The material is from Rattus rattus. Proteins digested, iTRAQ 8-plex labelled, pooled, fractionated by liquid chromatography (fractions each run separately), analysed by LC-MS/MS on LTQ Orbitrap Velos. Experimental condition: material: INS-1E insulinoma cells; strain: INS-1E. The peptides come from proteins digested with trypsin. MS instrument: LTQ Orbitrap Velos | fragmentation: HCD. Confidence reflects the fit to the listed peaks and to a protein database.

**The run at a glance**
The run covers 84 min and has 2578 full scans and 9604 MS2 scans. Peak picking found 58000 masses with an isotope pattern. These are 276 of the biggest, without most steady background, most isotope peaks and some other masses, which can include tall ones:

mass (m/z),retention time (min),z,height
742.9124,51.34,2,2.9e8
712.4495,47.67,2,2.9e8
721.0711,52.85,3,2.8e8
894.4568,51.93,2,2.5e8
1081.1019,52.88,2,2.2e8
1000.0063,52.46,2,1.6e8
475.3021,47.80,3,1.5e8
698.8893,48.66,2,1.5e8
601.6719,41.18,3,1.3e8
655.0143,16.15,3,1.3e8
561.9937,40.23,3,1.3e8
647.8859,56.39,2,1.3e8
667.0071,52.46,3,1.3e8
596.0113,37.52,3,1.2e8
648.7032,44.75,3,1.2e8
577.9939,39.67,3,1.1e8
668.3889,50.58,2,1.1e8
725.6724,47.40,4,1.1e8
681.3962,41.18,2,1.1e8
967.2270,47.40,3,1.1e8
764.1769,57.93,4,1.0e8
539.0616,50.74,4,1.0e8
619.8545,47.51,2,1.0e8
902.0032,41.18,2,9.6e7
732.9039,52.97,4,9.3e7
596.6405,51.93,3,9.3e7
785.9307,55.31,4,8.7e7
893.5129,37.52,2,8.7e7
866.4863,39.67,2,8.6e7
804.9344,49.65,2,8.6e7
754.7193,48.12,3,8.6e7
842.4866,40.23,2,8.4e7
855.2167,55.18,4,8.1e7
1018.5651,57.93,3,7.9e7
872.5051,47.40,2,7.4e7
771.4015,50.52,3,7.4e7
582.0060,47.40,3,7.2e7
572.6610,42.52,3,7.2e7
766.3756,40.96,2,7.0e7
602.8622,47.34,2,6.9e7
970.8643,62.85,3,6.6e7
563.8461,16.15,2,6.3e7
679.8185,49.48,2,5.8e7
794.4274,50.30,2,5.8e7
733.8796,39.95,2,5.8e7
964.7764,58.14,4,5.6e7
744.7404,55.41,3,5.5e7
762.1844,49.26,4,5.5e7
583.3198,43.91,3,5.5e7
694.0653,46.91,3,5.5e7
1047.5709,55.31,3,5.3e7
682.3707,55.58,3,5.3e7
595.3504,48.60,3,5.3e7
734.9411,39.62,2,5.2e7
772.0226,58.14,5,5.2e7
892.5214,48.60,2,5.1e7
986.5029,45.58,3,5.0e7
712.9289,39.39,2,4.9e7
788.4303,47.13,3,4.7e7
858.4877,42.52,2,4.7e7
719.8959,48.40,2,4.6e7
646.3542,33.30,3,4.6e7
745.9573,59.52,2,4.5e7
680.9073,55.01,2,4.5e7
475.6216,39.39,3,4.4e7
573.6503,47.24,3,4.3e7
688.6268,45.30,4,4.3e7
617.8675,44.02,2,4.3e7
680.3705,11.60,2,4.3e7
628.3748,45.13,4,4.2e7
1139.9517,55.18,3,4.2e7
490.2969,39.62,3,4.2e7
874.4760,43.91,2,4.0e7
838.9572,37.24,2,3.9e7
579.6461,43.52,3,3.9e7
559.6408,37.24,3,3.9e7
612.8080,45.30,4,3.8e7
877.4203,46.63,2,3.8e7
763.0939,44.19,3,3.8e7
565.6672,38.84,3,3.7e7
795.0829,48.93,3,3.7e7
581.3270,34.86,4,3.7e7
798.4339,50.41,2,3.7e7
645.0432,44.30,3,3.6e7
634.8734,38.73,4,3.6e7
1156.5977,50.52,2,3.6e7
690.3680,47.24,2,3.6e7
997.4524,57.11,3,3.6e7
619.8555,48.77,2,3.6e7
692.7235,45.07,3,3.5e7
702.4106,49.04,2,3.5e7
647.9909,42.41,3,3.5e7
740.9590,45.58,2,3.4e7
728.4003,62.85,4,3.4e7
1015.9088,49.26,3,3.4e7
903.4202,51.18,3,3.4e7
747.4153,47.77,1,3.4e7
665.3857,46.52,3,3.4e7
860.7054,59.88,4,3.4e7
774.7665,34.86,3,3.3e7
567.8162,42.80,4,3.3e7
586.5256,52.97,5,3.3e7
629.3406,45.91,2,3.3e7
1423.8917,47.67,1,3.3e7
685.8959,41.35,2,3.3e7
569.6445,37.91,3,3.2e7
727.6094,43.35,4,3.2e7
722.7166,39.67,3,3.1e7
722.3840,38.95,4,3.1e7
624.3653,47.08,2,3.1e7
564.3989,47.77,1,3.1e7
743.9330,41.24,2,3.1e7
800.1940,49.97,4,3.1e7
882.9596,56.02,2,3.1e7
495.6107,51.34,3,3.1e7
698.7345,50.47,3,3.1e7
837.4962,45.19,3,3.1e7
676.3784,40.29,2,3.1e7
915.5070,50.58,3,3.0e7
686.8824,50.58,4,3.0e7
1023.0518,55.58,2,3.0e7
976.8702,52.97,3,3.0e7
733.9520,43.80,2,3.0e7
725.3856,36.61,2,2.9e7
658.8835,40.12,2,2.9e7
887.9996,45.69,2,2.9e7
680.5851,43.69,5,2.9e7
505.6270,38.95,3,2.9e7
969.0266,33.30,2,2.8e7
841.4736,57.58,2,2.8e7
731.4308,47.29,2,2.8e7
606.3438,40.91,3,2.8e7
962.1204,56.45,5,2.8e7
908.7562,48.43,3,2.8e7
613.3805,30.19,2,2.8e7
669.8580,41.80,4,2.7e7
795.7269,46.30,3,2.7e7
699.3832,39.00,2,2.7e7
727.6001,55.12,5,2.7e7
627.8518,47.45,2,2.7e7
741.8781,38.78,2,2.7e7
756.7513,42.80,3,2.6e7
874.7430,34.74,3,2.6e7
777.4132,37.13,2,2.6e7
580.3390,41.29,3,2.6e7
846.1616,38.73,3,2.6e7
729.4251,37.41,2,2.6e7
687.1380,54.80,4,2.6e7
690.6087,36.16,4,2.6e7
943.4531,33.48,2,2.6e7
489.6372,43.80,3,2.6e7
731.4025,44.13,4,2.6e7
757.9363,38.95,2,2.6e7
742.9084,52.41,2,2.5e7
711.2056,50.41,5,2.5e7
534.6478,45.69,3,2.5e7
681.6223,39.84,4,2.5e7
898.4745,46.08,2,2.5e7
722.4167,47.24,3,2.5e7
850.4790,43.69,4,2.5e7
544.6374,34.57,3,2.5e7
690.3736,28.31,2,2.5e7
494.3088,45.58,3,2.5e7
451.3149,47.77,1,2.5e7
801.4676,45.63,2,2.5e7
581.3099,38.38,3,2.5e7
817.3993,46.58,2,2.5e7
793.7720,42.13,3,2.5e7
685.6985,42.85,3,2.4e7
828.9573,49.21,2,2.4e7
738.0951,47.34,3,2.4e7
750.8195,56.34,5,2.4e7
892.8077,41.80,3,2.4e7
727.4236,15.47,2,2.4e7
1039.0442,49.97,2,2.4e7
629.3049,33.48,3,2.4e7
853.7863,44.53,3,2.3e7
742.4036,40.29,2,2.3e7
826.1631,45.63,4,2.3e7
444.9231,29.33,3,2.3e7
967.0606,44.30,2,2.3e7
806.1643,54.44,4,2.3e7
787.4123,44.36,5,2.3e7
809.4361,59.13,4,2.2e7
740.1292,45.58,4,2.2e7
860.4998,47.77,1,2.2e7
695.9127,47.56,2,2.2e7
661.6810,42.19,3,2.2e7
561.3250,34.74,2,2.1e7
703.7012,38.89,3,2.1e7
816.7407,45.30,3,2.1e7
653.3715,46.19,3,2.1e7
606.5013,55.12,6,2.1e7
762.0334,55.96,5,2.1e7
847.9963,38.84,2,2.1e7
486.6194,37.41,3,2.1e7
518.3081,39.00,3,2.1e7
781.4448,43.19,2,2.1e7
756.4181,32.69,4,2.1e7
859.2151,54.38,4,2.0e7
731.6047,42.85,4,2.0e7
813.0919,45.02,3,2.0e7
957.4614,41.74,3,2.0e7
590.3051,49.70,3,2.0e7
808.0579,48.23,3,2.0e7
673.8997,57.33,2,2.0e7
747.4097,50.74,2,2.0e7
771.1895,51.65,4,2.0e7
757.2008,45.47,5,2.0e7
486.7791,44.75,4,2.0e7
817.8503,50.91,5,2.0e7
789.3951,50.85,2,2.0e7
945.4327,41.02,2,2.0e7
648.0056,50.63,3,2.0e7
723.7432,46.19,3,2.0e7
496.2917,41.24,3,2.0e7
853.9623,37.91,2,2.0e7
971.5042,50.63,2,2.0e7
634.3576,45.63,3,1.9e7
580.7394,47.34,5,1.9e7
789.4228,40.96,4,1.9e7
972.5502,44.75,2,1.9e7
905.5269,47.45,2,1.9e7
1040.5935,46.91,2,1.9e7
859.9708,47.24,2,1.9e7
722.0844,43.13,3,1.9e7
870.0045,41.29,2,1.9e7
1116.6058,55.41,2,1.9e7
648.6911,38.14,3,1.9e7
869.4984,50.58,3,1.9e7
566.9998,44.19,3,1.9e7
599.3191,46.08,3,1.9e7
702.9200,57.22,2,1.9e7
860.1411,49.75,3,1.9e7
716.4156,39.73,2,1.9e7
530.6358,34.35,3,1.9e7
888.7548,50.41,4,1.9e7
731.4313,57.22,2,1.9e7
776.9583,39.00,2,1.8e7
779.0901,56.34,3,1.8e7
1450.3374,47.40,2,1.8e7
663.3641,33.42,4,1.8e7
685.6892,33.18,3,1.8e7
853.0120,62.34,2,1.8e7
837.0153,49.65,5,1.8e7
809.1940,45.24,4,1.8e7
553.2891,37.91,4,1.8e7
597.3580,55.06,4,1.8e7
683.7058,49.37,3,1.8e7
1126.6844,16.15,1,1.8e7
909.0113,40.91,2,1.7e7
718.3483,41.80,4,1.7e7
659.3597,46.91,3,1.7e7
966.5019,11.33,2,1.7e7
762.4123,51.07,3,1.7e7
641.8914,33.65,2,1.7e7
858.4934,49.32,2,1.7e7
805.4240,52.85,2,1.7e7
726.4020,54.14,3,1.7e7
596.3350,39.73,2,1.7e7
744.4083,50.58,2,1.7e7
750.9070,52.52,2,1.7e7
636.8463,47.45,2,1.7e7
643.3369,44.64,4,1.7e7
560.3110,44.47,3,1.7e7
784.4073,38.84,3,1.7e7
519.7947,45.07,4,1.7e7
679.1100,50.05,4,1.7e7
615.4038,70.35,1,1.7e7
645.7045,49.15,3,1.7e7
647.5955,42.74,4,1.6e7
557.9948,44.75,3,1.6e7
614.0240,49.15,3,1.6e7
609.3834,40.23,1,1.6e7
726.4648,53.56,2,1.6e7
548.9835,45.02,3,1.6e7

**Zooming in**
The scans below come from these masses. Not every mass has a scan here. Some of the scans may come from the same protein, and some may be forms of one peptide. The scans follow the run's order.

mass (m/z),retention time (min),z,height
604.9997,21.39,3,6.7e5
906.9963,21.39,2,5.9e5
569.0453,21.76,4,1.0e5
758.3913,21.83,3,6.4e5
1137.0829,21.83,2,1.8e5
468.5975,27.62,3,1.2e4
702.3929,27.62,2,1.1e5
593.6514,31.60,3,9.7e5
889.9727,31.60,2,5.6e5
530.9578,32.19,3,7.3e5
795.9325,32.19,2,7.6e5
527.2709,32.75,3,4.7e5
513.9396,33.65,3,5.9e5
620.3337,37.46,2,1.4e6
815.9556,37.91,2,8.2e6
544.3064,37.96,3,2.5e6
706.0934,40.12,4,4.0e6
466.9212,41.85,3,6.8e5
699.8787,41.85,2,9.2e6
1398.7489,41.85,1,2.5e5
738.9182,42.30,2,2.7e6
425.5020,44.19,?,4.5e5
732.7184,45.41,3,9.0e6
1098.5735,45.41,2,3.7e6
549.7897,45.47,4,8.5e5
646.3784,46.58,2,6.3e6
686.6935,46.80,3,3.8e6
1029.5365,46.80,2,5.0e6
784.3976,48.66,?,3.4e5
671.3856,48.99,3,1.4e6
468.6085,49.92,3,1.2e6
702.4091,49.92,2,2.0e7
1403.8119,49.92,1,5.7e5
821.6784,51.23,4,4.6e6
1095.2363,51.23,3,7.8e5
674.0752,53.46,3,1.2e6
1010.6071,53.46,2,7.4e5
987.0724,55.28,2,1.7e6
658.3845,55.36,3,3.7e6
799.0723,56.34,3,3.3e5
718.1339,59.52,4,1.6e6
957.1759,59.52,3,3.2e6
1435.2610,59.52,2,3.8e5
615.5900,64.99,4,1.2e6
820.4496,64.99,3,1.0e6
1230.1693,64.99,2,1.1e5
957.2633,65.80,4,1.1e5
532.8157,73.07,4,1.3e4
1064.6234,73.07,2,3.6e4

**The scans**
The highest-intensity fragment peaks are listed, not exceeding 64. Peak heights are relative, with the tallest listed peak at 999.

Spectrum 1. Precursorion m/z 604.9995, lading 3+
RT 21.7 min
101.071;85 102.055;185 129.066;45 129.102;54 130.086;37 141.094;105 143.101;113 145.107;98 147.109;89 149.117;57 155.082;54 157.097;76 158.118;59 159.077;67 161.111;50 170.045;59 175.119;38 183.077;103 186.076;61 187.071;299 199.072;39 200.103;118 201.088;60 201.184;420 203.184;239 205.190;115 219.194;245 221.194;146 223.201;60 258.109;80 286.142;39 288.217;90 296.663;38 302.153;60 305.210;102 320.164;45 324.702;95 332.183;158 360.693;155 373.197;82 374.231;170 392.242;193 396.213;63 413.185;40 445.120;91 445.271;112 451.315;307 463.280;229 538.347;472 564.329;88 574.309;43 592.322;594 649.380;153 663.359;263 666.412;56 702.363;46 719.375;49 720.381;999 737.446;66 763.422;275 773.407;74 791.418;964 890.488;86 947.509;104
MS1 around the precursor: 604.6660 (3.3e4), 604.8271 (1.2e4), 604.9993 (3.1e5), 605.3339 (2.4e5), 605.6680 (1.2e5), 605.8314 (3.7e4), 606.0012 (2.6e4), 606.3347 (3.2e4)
Peak assignments: 101.071 = Q immonium; 102.055 = E immonium; 129.066 = internal AG; 129.102 = internal VG-CO; 157.097 = internal VG; 159.077 = internal GE-CO; 183.077 = internal AE-H2O; 187.071 = internal GE; 200.103 = internal AQ; 201.088 = internal AE; 258.109 = internal EAG; 286.142 = internal VGE; 305.210 = whole tag; 324.702 = y3-H2O 2+; 392.242 = b1; 445.271 = b2-H2O; 451.315 = y1; 463.280 = b2; 538.347 = y2; 564.329 = a3; 574.309 = b3-H2O; 592.322 = b3; 649.380 = y3-NH3; 663.359 = b4; 666.412 = y3; 702.363 = b5-H2O; 720.381 = b5; 737.446 = y4; 763.422 = a6; 773.407 = b6-H2O; 791.418 = b6; 890.488 = b7; 947.509 = b8
Leading candidate: [+304.2054]-SAEAGAVGEAQSK[+304.2054] (0.99)

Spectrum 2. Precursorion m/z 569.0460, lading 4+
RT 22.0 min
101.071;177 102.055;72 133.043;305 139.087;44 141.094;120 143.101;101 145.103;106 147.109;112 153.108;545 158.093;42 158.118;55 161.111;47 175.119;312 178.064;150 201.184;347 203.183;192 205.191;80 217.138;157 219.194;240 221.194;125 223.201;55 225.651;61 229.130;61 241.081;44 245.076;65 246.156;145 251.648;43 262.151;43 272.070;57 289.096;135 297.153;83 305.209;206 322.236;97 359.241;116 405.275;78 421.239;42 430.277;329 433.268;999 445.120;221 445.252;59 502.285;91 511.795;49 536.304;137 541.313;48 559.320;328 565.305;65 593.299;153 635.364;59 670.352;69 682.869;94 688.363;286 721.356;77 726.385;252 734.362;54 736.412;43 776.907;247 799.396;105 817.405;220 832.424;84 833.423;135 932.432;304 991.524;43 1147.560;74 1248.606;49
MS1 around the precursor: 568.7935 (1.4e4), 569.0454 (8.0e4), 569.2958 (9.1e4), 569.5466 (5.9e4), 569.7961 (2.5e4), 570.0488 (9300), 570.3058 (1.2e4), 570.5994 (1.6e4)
Peak assignments: 101.071 = Q immonium; 102.055 = E immonium; 133.043 = C(cam) immonium; 158.093 = y1-NH3; 175.119 = y1; 229.130 = y2-NH3; 245.076 = internal DE; 246.156 = y2; 289.096 = internal C[+57.0215]Q; 305.209 = whole tag; 359.241 = y3; 405.275 = a1; 430.277 = y4; 433.268 = b1; 541.313 = y5-H2O; 559.320 = y5; 565.305 = a2; 593.299 = b2; 635.364 = internal SK[+304.2054]D; 670.352 = y6-H2O; 682.869 = y9 2+; 688.363 = y6; 721.356 = b3; 726.385 = y10 2+; 736.412 = internal TSK[+304.2054]D; 776.907 = y11 2+; 799.396 = y7-H2O; 817.405 = y7; 832.424 = y12-NH3 2+; 932.432 = y8
Leading candidate: [+304.2054]-QC[+57.0215]QTSK[+304.2054]DEEEALAR (0.99)

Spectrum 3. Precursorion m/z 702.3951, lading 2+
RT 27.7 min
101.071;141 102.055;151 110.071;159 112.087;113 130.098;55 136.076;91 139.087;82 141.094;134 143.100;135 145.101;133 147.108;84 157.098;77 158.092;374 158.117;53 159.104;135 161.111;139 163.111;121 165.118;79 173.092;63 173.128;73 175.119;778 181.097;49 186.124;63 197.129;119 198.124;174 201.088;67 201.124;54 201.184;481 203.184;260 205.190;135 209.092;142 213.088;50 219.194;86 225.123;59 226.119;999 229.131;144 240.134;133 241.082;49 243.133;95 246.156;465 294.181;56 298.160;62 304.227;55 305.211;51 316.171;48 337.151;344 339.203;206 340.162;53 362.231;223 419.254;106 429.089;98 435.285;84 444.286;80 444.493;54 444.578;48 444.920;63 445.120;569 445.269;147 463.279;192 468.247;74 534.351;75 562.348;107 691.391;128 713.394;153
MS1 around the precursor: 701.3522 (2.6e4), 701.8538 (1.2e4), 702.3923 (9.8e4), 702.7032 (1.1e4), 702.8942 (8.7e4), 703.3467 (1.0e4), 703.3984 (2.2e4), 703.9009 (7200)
Peak assignments: 101.071 = Q immonium; 102.055 = E immonium; 112.087 = R-NH3 immonium; 158.092 = y1-NH3; 175.119 = y1; 229.131 = y2-NH3; 246.156 = y2; 305.211 = whole tag; 339.203 = internal PQL; 362.231 = b1; 435.285 = a2; 445.269 = b2-H2O; 463.279 = b2; 468.247 = internal EPQL; 534.351 = a3; 562.348 = b3; 691.391 = b4; 713.394 = y6
Leading candidate: [+304.2054]-GTVEPQLEAR (0.85)

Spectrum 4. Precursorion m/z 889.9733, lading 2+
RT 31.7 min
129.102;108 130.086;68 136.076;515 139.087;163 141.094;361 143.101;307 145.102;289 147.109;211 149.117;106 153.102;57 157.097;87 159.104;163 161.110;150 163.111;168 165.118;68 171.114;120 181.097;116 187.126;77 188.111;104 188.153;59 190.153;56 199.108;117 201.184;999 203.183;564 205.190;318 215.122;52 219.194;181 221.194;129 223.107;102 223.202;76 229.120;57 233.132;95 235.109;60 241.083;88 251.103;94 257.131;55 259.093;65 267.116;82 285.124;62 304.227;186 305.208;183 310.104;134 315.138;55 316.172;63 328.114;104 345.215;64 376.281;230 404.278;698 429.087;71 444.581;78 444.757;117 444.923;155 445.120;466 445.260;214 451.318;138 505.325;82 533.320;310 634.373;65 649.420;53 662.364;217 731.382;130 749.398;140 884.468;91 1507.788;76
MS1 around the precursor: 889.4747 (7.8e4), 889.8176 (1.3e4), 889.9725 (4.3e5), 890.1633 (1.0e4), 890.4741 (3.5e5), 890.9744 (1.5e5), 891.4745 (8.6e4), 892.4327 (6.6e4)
Peak assignments: 136.076 = Y immonium; 305.208 = whole tag; 376.281 = a1; 404.278 = b1; 451.318 = y1; 505.325 = a2; 533.320 = b2; 634.373 = a3; 649.420 = y3; 662.364 = b3; 731.382 = b4-H2O; 749.398 = b4
Leading candidate: [+304.2054]-VEESYAM[+15.9949]PTK[+304.2054] (0.99)

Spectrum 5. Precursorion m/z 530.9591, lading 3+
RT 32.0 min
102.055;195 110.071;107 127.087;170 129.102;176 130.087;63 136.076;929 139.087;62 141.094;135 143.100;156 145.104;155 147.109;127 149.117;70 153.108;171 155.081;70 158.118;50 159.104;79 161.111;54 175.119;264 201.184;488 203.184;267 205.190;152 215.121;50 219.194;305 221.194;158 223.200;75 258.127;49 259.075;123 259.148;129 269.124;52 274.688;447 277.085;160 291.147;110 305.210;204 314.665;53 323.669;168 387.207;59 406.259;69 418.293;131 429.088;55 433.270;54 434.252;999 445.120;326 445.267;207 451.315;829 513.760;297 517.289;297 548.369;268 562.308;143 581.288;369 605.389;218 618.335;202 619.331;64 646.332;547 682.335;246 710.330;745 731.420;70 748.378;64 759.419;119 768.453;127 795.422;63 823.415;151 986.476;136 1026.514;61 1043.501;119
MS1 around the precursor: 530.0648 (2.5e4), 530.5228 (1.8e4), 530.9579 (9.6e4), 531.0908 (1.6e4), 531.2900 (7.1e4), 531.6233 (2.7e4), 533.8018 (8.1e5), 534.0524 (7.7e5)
Peak assignments: 102.055 = E immonium; 127.087 = internal GP-CO; 136.076 = Y immonium; 155.081 = internal GP; 259.075 = internal M[+15.9949]E-H2O; 274.688 = y2 2+; 277.085 = internal M[+15.9949]E; 305.210 = whole tag; 406.259 = a1; 434.252 = b1; 451.315 = y1; 517.289 = b2-CH4SO; 548.369 = y2; 581.288 = b2; 605.389 = y3; 646.332 = b3-CH4SO; 682.335 = a3; 710.330 = b3; 759.419 = b4-CH4SO; 768.453 = y4; 795.422 = a4; 823.415 = b4; 986.476 = b5; 1043.501 = b6
Leading candidate: [+304.2054]-EM[+15.9949]ELYGPK[+304.2054] (0.99)

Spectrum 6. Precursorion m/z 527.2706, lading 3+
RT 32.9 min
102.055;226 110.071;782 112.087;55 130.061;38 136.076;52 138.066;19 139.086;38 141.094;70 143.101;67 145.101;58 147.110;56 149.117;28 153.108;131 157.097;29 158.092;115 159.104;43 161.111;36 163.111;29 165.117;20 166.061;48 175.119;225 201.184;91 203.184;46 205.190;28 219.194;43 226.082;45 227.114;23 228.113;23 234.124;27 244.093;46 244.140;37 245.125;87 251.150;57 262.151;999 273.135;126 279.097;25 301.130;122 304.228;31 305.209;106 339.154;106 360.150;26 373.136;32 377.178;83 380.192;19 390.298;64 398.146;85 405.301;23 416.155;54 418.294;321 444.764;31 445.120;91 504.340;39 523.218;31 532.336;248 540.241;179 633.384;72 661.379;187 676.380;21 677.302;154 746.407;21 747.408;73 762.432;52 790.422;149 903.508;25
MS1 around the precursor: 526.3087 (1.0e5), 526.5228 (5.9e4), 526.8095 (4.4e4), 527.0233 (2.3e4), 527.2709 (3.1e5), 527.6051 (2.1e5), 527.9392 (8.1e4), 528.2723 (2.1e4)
Peak assignments: 102.055 = E immonium; 110.071 = H immonium; 112.087 = R-NH3 immonium; 136.076 = Y immonium; 158.092 = y1-NH3; 175.119 = y1; 226.082 = internal NE-H2O; 244.093 = internal NE; 244.140 = y2-H2O; 245.125 = y2-NH3; 251.150 = internal IH; 262.151 = y2; 273.135 = internal HY-CO; 279.097 = internal YD; 301.130 = internal HY; 305.209 = whole tag; 339.154 = y5 2+; 360.150 = y3-NH3; 373.136 = internal NEE; 377.178 = y3; 380.192 = internal EIH; 390.298 = a1; 416.155 = internal HYD; 418.294 = b1; 504.340 = a2; 523.218 = y4-NH3; 532.336 = b2; 540.241 = y4; 633.384 = a3; 661.379 = b3; 677.302 = y5; 762.432 = a4; 790.422 = b4; 903.508 = b5
Leading candidate: [+304.2054]-INEEIHYDSR (0.99)

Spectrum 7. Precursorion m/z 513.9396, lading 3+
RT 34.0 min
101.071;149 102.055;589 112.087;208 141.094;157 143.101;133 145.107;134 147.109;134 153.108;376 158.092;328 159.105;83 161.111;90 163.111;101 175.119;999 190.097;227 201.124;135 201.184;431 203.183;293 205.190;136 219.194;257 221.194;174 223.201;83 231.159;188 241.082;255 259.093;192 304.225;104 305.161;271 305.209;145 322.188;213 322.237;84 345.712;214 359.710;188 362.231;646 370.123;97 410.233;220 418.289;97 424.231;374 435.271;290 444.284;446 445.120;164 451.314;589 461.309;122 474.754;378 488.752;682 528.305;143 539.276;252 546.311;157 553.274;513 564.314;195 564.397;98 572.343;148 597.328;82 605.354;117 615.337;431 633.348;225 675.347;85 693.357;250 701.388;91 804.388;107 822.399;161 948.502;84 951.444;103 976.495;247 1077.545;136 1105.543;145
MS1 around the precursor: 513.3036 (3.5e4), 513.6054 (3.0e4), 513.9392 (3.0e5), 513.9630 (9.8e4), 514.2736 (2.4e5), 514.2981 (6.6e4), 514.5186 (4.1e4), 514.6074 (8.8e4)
Peak assignments: 101.071 = Q immonium; 102.055 = E immonium; 112.087 = R-NH3 immonium; 158.092 = y1-NH3; 175.119 = y1; 231.159 = b1 2+; 305.161 = y2-NH3; 305.209 = whole tag; 322.188 = y2; 359.710 = b3 2+; 424.231 = b4 2+; 435.271 = y3; 461.309 = b1; 488.752 = b5 2+; 546.311 = y4-H2O; 553.274 = b6 2+; 564.314 = y4; 572.343 = b2-NH3; 675.347 = y5-H2O; 693.357 = y5; 701.388 = b3-NH3; 804.388 = y6-H2O; 822.399 = y6; 948.502 = a5; 951.444 = y7; 976.495 = b5; 1077.545 = a6; 1105.543 = b6
Leading candidate: [+304.2054]-RQEEEELFR (0.99)

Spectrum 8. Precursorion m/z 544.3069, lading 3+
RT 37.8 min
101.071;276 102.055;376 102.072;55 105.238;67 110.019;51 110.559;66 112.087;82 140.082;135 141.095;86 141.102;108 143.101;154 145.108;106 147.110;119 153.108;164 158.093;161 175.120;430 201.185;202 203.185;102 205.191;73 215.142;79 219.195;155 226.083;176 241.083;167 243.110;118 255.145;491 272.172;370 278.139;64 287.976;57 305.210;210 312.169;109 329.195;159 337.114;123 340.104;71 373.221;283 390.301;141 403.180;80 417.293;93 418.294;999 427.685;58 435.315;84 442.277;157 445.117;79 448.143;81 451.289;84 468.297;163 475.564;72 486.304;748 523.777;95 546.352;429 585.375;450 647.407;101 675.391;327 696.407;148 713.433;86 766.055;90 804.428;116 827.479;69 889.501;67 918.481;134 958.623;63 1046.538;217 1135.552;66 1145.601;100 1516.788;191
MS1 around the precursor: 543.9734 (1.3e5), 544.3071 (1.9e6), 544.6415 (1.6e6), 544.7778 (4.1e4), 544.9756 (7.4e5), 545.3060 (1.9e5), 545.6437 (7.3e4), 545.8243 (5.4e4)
Peak assignments: 101.071 = Q immonium; 102.055 = E immonium; 102.072 = Q immonium iso1; 112.087 = R-NH3 immonium; 158.093 = y1-NH3; 175.120 = y1; 215.142 = internal IT; 243.110 = internal NQ; 255.145 = y2-NH3; 272.172 = y2; 305.210 = whole tag; 373.221 = y3; 390.301 = a1; 418.294 = b1; 468.297 = y4-H2O; 486.304 = y4; 546.352 = b2; 585.375 = y5; 647.407 = a3; 675.391 = b3; 696.407 = y6-NH3; 713.433 = y6; 804.428 = b4; 827.479 = y7; 918.481 = b5; 1046.538 = b6; 1145.601 = b7
Leading candidate: [+304.2054]-LQEENQVITPR (0.99)

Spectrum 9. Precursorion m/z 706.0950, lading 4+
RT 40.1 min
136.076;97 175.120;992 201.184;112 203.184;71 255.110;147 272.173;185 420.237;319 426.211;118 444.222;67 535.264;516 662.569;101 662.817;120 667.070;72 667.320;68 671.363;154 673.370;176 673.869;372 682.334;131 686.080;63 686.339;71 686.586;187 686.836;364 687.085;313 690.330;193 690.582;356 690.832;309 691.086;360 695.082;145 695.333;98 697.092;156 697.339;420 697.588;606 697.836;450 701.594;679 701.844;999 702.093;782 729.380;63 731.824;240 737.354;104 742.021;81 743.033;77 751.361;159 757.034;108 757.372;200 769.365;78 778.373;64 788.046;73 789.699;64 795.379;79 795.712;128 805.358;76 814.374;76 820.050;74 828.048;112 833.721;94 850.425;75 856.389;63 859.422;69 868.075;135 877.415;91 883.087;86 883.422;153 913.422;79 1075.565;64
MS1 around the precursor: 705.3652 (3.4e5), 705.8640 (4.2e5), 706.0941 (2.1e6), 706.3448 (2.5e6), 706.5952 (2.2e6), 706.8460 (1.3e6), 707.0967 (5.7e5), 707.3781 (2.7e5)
Peak assignments: nothing assigned
Leading candidate: no peptide assigned

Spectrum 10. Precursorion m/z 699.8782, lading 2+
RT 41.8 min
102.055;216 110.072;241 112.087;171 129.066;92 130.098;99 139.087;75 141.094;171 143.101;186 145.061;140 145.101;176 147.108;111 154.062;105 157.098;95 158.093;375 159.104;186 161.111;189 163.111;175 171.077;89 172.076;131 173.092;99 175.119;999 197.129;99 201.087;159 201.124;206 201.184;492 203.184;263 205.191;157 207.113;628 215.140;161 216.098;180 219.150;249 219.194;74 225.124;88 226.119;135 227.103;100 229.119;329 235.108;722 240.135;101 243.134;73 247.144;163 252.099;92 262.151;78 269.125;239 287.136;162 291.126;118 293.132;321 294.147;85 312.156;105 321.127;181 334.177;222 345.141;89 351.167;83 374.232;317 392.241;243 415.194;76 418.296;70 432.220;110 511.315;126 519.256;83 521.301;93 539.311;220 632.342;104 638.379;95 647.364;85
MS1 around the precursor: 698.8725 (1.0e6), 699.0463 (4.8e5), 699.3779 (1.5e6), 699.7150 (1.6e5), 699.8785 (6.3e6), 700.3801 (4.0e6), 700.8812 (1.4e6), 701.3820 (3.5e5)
Peak assignments: 102.055 = E immonium; 112.087 = R-NH3 immonium; 158.093 = y1-NH3; 175.119 = y1; 216.098 = internal SGA; 287.136 = y2-NH3; 345.141 = internal SGAE; 392.241 = b1; 415.194 = y4-NH3; 432.220 = y4; 511.315 = a2; 519.256 = y5; 521.301 = b2-H2O; 539.311 = b2; 632.342 = y6; 638.379 = b3
Leading candidate: [+304.2054]-SFVELSGAER (0.99)

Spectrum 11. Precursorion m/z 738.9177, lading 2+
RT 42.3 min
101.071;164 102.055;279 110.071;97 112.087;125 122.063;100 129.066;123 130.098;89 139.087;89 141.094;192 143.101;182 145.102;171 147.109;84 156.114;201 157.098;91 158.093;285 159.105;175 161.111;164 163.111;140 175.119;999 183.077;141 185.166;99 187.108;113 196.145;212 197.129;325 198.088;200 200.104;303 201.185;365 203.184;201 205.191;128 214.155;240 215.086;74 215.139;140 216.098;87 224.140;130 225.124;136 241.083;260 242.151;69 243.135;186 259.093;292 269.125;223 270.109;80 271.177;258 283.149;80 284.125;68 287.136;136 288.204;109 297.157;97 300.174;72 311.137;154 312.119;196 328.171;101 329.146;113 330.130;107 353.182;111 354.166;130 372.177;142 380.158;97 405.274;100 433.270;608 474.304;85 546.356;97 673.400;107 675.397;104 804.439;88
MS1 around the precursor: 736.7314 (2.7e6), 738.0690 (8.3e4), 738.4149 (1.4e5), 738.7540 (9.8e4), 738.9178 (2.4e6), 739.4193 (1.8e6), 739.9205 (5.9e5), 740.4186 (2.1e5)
Peak assignments: 101.071 = Q immonium; 102.055 = E immonium; 112.087 = R-NH3 immonium; 158.093 = y1-NH3; 175.119 = y1; 269.125 = internal AQS-H2O; 271.177 = y2-NH3; 287.136 = internal AQS; 288.204 = y2; 311.137 = internal EAQ-H2O; 312.119 = internal EEA-H2O; 329.146 = internal EAQ; 330.130 = internal EEA; 354.166 = internal IEE-H2O; 372.177 = internal IEE; 405.274 = a1; 433.270 = b1; 474.304 = y4; 546.356 = b2; 673.400 = y6; 675.397 = b3; 804.439 = b4
Leading candidate: [+304.2054]-QIEEAQSVLR (0.99)

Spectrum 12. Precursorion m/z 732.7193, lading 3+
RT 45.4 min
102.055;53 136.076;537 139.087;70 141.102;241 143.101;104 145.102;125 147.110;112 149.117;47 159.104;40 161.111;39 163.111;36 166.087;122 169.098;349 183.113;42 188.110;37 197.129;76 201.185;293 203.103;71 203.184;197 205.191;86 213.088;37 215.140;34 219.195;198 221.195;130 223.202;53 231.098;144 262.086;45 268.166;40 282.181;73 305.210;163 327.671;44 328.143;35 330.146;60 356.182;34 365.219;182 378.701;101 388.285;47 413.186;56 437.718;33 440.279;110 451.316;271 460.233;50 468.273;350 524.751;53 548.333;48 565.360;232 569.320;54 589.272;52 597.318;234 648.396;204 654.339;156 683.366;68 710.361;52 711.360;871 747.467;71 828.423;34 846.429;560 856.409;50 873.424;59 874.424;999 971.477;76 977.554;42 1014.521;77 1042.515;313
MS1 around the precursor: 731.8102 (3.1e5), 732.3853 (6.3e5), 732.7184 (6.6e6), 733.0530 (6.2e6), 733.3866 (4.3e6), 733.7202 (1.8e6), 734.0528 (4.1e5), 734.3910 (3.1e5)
Peak assignments: 102.055 = E immonium; 136.076 = Y immonium; 141.102 = internal PA-CO; 169.098 = internal PA; 197.129 = internal LT-H2O; 203.103 = internal TE-CO; 213.088 = internal TE-H2O; 215.140 = internal LT; 231.098 = internal TE; 262.086 = internal M[+15.9949]N; 282.181 = internal PAL; 305.210 = whole tag; 440.279 = a1; 451.316 = y1; 468.273 = b1; 548.333 = y2-NH3; 565.360 = y2; 569.320 = a2; 597.318 = b2; 648.396 = y3-CH4SO; 654.339 = b3; 683.366 = a4; 711.360 = b4; 747.467 = y4-CH4SO; 846.429 = a5; 856.409 = b5-H2O; 874.424 = b5; 971.477 = b6; 977.554 = y6-CH4SO; 1014.521 = a7; 1042.515 = b7
Leading candidate: [+304.2054]-YEGGYPALTEVM[+15.9949]NK[+304.2054] (0.99)

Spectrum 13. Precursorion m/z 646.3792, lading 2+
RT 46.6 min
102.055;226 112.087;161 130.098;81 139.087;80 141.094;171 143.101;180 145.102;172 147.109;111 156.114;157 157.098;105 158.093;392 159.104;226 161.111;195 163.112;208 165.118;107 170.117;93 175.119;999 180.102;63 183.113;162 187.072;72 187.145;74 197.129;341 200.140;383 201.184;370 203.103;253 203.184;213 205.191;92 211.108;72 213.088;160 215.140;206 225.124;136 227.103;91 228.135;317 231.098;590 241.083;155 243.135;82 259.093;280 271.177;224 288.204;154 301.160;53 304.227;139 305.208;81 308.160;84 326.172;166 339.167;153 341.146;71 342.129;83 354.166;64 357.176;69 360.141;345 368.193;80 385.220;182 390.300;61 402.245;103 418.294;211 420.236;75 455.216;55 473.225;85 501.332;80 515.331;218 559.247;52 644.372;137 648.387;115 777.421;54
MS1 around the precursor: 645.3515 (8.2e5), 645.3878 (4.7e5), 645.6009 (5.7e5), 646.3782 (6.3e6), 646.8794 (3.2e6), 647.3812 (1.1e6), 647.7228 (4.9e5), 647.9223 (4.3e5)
Peak assignments: 102.055 = E immonium; 112.087 = R-NH3 immonium; 158.093 = y1-NH3; 175.119 = y1; 271.177 = y2-NH3; 288.204 = y2; 305.208 = whole tag; 339.167 = internal ELN-H2O; 342.129 = internal TEE-H2O; 357.176 = internal ELN; 360.141 = internal TEE; 385.220 = y3-NH3; 390.300 = a1; 402.245 = y3; 418.294 = b1; 473.225 = internal TEEL; 501.332 = b2-H2O; 515.331 = y4; 644.372 = y5; 648.387 = b3; 777.421 = b4
Leading candidate: [+304.2054]-ITEELNLR (0.95)

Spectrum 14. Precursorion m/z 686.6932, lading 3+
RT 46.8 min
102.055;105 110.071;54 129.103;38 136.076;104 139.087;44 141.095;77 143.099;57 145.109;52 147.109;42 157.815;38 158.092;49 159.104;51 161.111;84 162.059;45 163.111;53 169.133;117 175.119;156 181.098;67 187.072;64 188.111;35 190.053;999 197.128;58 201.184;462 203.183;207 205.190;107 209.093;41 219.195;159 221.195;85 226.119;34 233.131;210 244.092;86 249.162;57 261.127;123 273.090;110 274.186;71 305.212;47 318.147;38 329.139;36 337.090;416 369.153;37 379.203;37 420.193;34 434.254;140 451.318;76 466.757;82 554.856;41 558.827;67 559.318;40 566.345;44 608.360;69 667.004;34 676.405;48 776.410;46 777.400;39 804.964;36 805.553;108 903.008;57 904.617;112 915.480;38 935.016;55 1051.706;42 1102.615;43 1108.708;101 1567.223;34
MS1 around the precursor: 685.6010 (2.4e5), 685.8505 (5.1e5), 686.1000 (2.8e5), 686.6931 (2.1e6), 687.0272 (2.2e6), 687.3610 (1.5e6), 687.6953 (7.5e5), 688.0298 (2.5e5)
Peak assignments: 102.055 = E immonium; 158.092 = y1-NH3; 162.059 = a1; 175.119 = y1; 190.053 = b1; 244.092 = internal EGG; 273.090 = b2-CH4SO; 274.186 = y2; 305.212 = whole tag; 318.147 = internal M[+15.9949]LG; 337.090 = b2; 554.856 = y7 2+; 676.405 = y10 2+; 804.964 = y13 2+; 805.553 = y4; 903.008 = y15-CH4SO 2+; 904.617 = y5; 935.016 = y15 2+; 1051.706 = y6; 1108.708 = y7
Leading candidate: [+42.0106]-M[+15.9949]M[+15.9949]LGAEGGEGFVVK[+304.2054]VR (0.99)

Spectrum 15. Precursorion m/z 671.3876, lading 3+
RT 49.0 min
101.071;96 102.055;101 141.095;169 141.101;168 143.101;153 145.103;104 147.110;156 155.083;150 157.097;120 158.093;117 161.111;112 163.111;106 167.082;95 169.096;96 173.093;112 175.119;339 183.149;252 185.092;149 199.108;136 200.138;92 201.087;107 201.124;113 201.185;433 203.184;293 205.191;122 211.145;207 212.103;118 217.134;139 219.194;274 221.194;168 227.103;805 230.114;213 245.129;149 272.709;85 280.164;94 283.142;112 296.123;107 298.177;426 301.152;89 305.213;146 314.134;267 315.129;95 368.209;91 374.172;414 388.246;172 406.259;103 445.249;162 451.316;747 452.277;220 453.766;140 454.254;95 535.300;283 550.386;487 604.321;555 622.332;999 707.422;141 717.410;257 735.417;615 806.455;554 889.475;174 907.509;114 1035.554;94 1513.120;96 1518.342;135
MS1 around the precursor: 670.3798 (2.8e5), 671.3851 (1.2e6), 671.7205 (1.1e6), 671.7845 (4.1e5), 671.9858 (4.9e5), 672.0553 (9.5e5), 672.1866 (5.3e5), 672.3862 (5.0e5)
Peak assignments: 101.071 = Q immonium; 102.055 = E immonium; 283.142 = internal ATQ-H2O; 301.152 = internal ATQ; 305.213 = whole tag; 315.129 = internal AEN; 406.259 = b1; 451.316 = y1; 535.300 = b2; 550.386 = y2; 604.321 = b3-H2O; 622.332 = b3; 707.422 = a4; 717.410 = b4-H2O; 735.417 = b4; 806.455 = b5; 907.509 = b6; 1035.554 = b7
Leading candidate: [+304.2054]-TESIATQAENLVK[+304.2054] (0.99)

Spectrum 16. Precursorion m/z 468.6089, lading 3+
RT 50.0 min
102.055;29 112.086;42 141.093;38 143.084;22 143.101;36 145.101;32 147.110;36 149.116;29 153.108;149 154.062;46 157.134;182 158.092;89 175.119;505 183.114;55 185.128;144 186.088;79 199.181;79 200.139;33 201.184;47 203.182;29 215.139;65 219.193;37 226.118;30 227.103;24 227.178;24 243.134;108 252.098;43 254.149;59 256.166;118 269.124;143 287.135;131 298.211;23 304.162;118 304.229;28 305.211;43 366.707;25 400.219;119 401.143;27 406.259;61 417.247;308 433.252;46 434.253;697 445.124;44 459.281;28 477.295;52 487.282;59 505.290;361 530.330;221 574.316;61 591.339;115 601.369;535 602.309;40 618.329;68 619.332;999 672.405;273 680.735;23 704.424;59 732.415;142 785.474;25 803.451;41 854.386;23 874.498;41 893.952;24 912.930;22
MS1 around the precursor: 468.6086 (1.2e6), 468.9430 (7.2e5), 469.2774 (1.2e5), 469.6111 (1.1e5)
Peak assignments: 102.055 = E immonium; 112.086 = R-NH3 immonium; 143.084 = internal AA; 157.134 = internal LA-CO; 158.092 = y1-NH3; 175.119 = y1; 185.128 = internal LA; 186.088 = internal AN; 199.181 = internal II-CO; 215.139 = internal IE-CO; 227.178 = internal II; 243.134 = internal IE; 256.166 = internal LAA; 287.135 = y2-NH3; 298.211 = internal AII; 304.162 = y2; 305.211 = whole tag; 400.219 = y3-NH3; 406.259 = a1; 417.247 = y3; 434.253 = b1; 477.295 = a2; 487.282 = b2-H2O; 505.290 = b2; 530.330 = y4; 591.339 = a3; 601.369 = y5; 602.309 = b3-NH3; 619.332 = b3; 672.405 = y6; 704.424 = a4; 732.415 = b4; 785.474 = y7; 803.451 = b5; 874.498 = b6
Leading candidate: [+304.2054]-EANLAAIIER (0.99)

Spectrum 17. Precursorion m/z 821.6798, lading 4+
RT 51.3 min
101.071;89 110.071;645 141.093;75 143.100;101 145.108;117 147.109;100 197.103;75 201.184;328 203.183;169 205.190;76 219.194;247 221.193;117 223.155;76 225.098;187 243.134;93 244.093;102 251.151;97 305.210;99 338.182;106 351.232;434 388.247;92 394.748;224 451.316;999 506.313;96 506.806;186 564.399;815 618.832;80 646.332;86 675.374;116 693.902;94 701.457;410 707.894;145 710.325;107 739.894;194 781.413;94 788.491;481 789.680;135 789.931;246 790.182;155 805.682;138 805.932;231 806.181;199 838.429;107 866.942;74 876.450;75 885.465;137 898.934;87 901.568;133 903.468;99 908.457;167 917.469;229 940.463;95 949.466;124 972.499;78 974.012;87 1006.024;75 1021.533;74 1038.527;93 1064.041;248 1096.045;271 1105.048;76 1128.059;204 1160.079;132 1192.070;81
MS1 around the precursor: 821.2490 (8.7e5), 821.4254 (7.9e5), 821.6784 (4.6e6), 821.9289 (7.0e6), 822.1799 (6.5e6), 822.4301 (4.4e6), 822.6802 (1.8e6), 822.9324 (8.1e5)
Peak assignments: 101.071 = Q immonium; 110.071 = H immonium; 197.103 = internal SH-CO; 223.155 = internal HL-CO; 225.098 = internal SH; 243.134 = internal EI; 244.093 = internal DQ; 251.151 = internal HL; 305.210 = whole tag; 338.182 = internal LSH; 351.232 = y3 2+; 394.748 = y4 2+; 451.316 = y1; 506.313 = y6-H2O 2+; 506.806 = y6-NH3 2+; 564.399 = y2; 618.832 = b8 2+; 646.332 = b3-CH4SO; 675.374 = b9 2+; 693.902 = y9 2+; 701.457 = y3; 710.325 = b3; 739.894 = b10 2+; 788.491 = y4; 805.682 = precursor-CH4SO 4+; 805.932 = precursor-CH4SO 4+ iso1; 806.181 = precursor-CH4SO 4+ iso2; 898.934 = b13 2+; 901.568 = y5; 903.468 = y13 2+; 940.463 = b14-H2O 2+; 949.466 = b14 2+; 1128.059 = b17 2+; 1192.070 = b18 2+
Leading candidate: [+304.2054]-M[+15.9949]EEIGRISIEM[+15.9949]NGTLEDQLSHLK[+304.2054] (0.99)

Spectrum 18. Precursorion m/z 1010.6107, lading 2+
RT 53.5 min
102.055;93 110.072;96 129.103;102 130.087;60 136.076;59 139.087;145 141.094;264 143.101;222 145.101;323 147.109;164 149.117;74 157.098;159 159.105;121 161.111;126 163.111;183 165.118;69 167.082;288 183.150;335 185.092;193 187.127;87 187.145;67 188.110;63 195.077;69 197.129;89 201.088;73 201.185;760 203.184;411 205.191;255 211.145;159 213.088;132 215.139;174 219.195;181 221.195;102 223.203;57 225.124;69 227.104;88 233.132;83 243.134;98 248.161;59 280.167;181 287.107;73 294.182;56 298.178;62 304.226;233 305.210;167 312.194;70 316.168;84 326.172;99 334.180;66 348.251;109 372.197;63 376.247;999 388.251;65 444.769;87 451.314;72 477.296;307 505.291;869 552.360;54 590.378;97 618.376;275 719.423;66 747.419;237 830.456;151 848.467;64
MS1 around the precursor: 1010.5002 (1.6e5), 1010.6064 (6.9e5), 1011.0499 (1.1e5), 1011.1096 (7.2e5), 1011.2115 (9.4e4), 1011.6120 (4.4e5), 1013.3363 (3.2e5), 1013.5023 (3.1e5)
Peak assignments: 102.055 = E immonium; 280.167 = internal LPS-H2O; 294.182 = internal TLP-H2O; 298.178 = internal LPS; 305.210 = whole tag; 312.194 = internal TLP; 348.251 = a1; 376.247 = b1; 451.314 = y1; 477.296 = a2; 505.291 = b2; 552.360 = y2; 590.378 = a3; 618.376 = b3; 719.423 = a4; 747.419 = b4; 830.456 = b5-H2O; 848.467 = b5
Leading candidate: [+304.2054]-AELETLPSLPITK[+304.2054] (0.99)

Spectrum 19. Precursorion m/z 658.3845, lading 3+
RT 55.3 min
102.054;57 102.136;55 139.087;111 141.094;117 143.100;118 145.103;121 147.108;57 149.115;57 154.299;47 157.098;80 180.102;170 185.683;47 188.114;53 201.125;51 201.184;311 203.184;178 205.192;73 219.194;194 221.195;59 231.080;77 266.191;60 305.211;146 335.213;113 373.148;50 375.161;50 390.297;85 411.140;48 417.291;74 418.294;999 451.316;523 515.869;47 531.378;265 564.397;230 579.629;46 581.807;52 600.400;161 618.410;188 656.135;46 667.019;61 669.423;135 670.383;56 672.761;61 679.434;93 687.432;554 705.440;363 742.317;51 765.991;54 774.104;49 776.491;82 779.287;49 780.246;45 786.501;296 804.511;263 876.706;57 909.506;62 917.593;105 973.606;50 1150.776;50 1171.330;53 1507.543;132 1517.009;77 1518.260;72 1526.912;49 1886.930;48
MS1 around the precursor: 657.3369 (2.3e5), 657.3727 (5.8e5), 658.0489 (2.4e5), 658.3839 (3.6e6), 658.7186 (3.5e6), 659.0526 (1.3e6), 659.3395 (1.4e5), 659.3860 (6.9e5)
Peak assignments: 102.054 = E immonium; 201.125 = internal IS; 305.211 = whole tag; 390.297 = a1; 418.294 = b1; 451.316 = y1; 531.378 = b2; 564.397 = y2; 600.400 = b3-H2O; 618.410 = b3; 687.432 = b4-H2O; 705.440 = b4; 786.501 = b5-H2O; 804.511 = b5; 909.506 = y5; 917.593 = b6
Leading candidate: [+304.2054]-IISSVIM[+15.9949]TEDIK[+304.2054] (0.99)

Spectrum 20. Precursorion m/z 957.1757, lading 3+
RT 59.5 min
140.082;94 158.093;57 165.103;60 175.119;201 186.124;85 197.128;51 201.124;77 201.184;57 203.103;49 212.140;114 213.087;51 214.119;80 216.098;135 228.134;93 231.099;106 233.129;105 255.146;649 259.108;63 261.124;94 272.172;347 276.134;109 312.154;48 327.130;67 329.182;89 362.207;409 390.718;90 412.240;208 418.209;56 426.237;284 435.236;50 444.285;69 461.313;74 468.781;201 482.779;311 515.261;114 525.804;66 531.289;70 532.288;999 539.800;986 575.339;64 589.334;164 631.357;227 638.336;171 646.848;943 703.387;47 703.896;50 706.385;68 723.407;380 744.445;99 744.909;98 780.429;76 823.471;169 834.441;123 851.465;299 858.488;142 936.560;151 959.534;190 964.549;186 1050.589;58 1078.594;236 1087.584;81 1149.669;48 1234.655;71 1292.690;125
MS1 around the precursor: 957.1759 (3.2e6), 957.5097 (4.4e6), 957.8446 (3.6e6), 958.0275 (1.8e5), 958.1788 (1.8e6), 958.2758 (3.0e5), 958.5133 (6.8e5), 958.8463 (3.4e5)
Peak assignments: 158.093 = y1-NH3; 175.119 = y1; 186.124 = internal NV-CO; 197.128 = internal VP; 203.103 = internal TE-CO; 213.087 = internal TE-H2O; 214.119 = internal NV; 216.098 = internal TN; 228.134 = internal LN; 231.099 = internal TE; 233.129 = internal PY-CO; 255.146 = y2-NH3; 261.124 = internal PY; 272.172 = y2; 276.134 = internal FQ; 329.182 = internal TNL; 362.207 = b3 2+; 390.718 = b4 2+; 418.209 = y3-NH3; 426.237 = b5 2+; 435.236 = y3; 461.313 = b1; 482.779 = b6 2+; 515.261 = y4-NH3; 531.289 = b7-NH3 2+; 532.288 = y4; 539.800 = b7 2+; 589.334 = b8 2+; 631.357 = y5; 638.336 = b9-NH3 2+; 646.848 = b9 2+; 703.387 = b10 2+; 703.896 = b10 2+ iso1; 706.385 = b3-NH3; 723.407 = b3; 744.445 = y6; 744.909 = b11-H2O 2+; 780.429 = b4; 823.471 = a5; 834.441 = b5-NH3; 851.465 = b5; 858.488 = y7; 936.560 = a6; 959.534 = y8; 964.549 = b6; 1050.589 = a7; 1078.594 = b7; 1087.584 = y9; 1234.655 = y10; 1292.690 = b9
Leading candidate: [+304.2054]-RFDGALNVDLTEFQTNLVPYPR (0.99)

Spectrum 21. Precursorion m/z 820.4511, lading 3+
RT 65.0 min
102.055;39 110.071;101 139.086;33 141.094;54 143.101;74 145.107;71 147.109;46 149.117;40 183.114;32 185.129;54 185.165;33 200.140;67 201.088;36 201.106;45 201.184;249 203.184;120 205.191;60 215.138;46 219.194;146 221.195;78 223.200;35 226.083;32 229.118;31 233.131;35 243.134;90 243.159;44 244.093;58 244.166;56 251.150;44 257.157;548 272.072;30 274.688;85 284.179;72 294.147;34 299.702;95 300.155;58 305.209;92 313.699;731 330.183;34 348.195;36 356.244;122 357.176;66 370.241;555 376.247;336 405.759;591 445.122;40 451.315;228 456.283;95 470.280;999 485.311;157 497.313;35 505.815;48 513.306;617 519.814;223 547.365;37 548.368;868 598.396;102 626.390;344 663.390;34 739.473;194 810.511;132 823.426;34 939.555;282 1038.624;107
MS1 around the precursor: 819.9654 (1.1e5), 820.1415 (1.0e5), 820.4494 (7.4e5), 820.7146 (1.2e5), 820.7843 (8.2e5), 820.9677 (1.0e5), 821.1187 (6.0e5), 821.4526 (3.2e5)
Peak assignments: 102.055 = E immonium; 110.071 = H immonium; 185.129 = internal LA; 201.088 = internal AE; 215.138 = internal IE-CO; 226.083 = internal EN-H2O; 229.118 = internal EV; 243.134 = internal IE; 244.093 = internal EN; 251.150 = internal HL; 257.157 = b2 2+; 274.688 = y2 2+; 300.155 = internal AEV; 305.209 = whole tag; 313.699 = b3 2+; 357.176 = internal IEN; 370.241 = b4 2+; 376.247 = b1; 405.759 = b5 2+; 451.315 = y1; 470.280 = b6 2+; 485.311 = a2; 513.306 = b2; 519.814 = b7 2+; 548.368 = y2; 598.396 = a3; 626.390 = b3; 663.390 = y3; 739.473 = b4; 810.511 = b5; 823.426 = y4; 939.555 = b6; 1038.624 = b7
Leading candidate: [+304.2054]-AHLLAEVIENLEC[+57.0215]DPK[+304.2054] (0.99)

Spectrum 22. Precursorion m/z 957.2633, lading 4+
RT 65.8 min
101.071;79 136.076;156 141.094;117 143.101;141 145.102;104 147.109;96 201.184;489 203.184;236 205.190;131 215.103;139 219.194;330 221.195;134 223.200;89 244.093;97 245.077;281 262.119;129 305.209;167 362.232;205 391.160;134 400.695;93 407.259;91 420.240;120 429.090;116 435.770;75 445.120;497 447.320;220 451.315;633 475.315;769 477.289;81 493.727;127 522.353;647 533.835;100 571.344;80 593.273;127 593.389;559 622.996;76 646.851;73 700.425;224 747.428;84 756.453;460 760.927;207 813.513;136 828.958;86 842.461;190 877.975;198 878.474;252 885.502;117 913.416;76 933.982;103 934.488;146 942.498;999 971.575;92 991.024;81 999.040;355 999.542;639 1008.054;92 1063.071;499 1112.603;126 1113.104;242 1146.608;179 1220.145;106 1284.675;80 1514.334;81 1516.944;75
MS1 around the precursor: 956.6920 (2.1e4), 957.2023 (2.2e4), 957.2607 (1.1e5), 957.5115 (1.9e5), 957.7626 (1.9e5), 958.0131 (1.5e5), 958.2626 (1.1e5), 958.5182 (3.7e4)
Peak assignments: 101.071 = Q immonium; 136.076 = Y immonium; 215.103 = internal VD; 244.093 = internal NE; 245.077 = internal DE; 262.119 = internal FN; 305.209 = whole tag; 362.232 = b1; 391.160 = internal FNE; 447.320 = a2; 451.315 = y1; 475.315 = b2; 522.353 = y2; 593.389 = y3; 700.425 = b4; 756.453 = y4; 760.927 = b13 2+; 813.513 = b5; 842.461 = b14 2+; 877.975 = b15 2+; 878.474 = b15 2+ iso1; 885.502 = y5; 933.982 = b16-NH3 2+; 934.488 = b16-NH3 2+ iso1; 942.498 = b16 2+; 971.575 = b7; 999.040 = b17 2+; 999.542 = y6; 1063.071 = b18 2+; 1112.603 = b19 2+; 1113.104 = b19 2+ iso1; 1146.608 = y7
Leading candidate: [+304.2054]-GLPQLGTLGAGNHYAEIQVVDEIFNEYAAK[+304.2054] (0.99)

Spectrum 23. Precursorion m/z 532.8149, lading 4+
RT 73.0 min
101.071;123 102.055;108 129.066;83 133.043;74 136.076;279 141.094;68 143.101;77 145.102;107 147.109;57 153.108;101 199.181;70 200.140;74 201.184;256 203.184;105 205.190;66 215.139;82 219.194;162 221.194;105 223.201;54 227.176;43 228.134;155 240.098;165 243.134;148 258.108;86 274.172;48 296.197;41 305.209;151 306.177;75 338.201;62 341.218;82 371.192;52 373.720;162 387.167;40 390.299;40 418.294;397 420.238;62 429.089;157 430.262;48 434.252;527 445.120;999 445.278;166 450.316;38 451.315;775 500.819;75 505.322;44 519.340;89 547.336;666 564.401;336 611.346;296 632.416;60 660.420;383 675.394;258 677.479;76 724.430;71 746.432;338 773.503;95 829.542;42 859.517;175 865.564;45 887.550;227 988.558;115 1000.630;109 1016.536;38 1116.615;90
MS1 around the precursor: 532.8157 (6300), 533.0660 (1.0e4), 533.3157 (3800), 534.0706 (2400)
Peak assignments: 101.071 = Q immonium; 102.055 = E immonium; 305.209 = whole tag; 371.192 = internal LEQ; 390.299 = a1; 418.294 = b1; 451.315 = y1; 519.340 = a2; 547.336 = b2; 564.401 = y2; 675.394 = b3; 677.479 = y3; 746.432 = b4; 859.517 = b5; 865.564 = y5; 988.558 = b6; 1116.615 = b7
Leading candidate: [+304.2054]-LEQALEQFSTLLK[+304.2054] (0.99)

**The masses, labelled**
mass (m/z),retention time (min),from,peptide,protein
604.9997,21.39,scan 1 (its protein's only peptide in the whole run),[+304.2054]-SAEAGAVGEAQSK[+304.2054],Dhx29 (rests on one peptide)
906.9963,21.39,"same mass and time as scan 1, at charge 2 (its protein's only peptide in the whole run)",[+304.2054]-SAEAGAVGEAQSK[+304.2054],Dhx29 (rests on one peptide)
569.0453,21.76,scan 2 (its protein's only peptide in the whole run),[+304.2054]-QC[+57.0215]QTSK[+304.2054]DEEEALAR,Cwf19l1 (rests on one peptide)
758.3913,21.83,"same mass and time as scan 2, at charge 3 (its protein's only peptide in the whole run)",[+304.2054]-QC[+57.0215]QTSK[+304.2054]DEEEALAR,Cwf19l1 (rests on one peptide)
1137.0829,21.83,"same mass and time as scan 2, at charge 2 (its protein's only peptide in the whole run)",[+304.2054]-QC[+57.0215]QTSK[+304.2054]DEEEALAR,Cwf19l1 (rests on one peptide)
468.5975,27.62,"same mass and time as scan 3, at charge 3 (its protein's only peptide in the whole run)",[+304.2054]-GTVEPQLEAR,Flna (rests on one peptide)
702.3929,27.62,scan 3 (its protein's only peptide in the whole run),[+304.2054]-GTVEPQLEAR,Flna (rests on one peptide)
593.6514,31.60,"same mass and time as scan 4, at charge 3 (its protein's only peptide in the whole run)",[+304.2054]-VEESYAM[+15.9949]PTK[+304.2054],Mrpl48 (rests on one peptide)
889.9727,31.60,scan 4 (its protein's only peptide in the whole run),[+304.2054]-VEESYAM[+15.9949]PTK[+304.2054],Mrpl48 (rests on one peptide)
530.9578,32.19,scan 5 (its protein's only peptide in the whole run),[+304.2054]-EM[+15.9949]ELYGPK[+304.2054],Cbx8 (rests on one peptide)
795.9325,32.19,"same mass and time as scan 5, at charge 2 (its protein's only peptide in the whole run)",[+304.2054]-EM[+15.9949]ELYGPK[+304.2054],Cbx8 (rests on one peptide)
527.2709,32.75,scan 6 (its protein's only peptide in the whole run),[+304.2054]-INEEIHYDSR,Bod1l1 (rests on one peptide)
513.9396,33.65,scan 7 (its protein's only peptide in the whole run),[+304.2054]-RQEEEELFR,Gigyf1 (rests on one peptide)
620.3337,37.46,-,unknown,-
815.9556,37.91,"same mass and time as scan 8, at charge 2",[+304.2054]-LQEENQVITPR,Vil1
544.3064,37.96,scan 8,[+304.2054]-LQEENQVITPR,Vil1
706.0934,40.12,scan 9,unknown,-
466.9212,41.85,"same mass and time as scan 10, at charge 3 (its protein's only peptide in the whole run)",[+304.2054]-SFVELSGAER,Nup160 (rests on one peptide)
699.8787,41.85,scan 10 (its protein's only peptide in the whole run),[+304.2054]-SFVELSGAER,Nup160 (rests on one peptide)
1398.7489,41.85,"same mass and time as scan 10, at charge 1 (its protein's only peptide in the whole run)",[+304.2054]-SFVELSGAER,Nup160 (rests on one peptide)
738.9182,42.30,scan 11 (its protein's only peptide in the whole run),[+304.2054]-QIEEAQSVLR,Slc22a17 (rests on one peptide)
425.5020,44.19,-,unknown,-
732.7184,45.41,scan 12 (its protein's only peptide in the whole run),[+304.2054]-YEGGYPALTEVM[+15.9949]NK[+304.2054],Nipsnap2 (rests on one peptide)
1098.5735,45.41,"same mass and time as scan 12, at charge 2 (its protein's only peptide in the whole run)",[+304.2054]-YEGGYPALTEVM[+15.9949]NK[+304.2054],Nipsnap2 (rests on one peptide)
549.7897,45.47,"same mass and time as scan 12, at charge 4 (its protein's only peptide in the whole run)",[+304.2054]-YEGGYPALTEVM[+15.9949]NK[+304.2054],Nipsnap2 (rests on one peptide)
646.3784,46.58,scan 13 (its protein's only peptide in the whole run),[+304.2054]-ITEELNLR,Vps72 (rests on one peptide)
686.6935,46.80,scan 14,[+42.0106]-M[+15.9949]M[+15.9949]LGAEGGEGFVVK[+304.2054]VR,Hnrnph1
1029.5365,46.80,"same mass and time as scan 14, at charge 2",[+42.0106]-M[+15.9949]M[+15.9949]LGAEGGEGFVVK[+304.2054]VR,Hnrnph1
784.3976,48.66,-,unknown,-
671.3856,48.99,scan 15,[+304.2054]-TESIATQAENLVK[+304.2054],Syne1
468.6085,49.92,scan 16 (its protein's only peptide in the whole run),[+304.2054]-EANLAAIIER,Stmn2 (rests on one peptide)
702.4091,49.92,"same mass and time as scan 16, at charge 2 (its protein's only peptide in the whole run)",[+304.2054]-EANLAAIIER,Stmn2 (rests on one peptide)
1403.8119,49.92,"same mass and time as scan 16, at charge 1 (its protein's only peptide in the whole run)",[+304.2054]-EANLAAIIER,Stmn2 (rests on one peptide)
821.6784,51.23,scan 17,[+304.2054]-M[+15.9949]EEIGRISIEM[+15.9949]NGTLEDQLSHLK[+304.2054],Actn4
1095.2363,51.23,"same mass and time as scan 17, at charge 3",[+304.2054]-M[+15.9949]EEIGRISIEM[+15.9949]NGTLEDQLSHLK[+304.2054],Actn4
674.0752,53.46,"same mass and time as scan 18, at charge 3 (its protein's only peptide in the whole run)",[+304.2054]-AELETLPSLPITK[+304.2054],Papss2 (rests on one peptide)
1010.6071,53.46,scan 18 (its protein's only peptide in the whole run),[+304.2054]-AELETLPSLPITK[+304.2054],Papss2 (rests on one peptide)
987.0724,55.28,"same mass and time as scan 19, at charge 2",[+304.2054]-IISSVIM[+15.9949]TEDIK[+304.2054],Eif4g1
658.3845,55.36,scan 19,[+304.2054]-IISSVIM[+15.9949]TEDIK[+304.2054],Eif4g1
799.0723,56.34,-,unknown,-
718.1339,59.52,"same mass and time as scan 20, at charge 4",[+304.2054]-RFDGALNVDLTEFQTNLVPYPR,Tuba1a (or a close relative)
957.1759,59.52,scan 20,[+304.2054]-RFDGALNVDLTEFQTNLVPYPR,Tuba1a (or a close relative)
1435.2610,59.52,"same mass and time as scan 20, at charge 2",[+304.2054]-RFDGALNVDLTEFQTNLVPYPR,Tuba1a (or a close relative)
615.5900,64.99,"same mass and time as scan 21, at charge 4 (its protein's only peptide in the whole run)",[+304.2054]-AHLLAEVIENLEC[+57.0215]DPK[+304.2054],Dcps (rests on one peptide)
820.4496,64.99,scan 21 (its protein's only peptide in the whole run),[+304.2054]-AHLLAEVIENLEC[+57.0215]DPK[+304.2054],Dcps (rests on one peptide)
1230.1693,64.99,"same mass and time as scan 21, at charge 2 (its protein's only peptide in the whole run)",[+304.2054]-AHLLAEVIENLEC[+57.0215]DPK[+304.2054],Dcps (rests on one peptide)
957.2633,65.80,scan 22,[+304.2054]-GLPQLGTLGAGNHYAEIQVVDEIFNEYAAK[+304.2054],Rtcb
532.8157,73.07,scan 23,[+304.2054]-LEQALEQFSTLLK[+304.2054],Syne1
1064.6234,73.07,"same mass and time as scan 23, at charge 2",[+304.2054]-LEQALEQFSTLLK[+304.2054],Syne1

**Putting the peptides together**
- Scans 15 and 23: 2 peptides of Spectrin repeat containing nuclear envelope protein 1 (Syne1, A0ABK0LEP2, Rattus norvegicus). These scans cover residues 1377-1389 and 2953-2965 of its 8820 residues.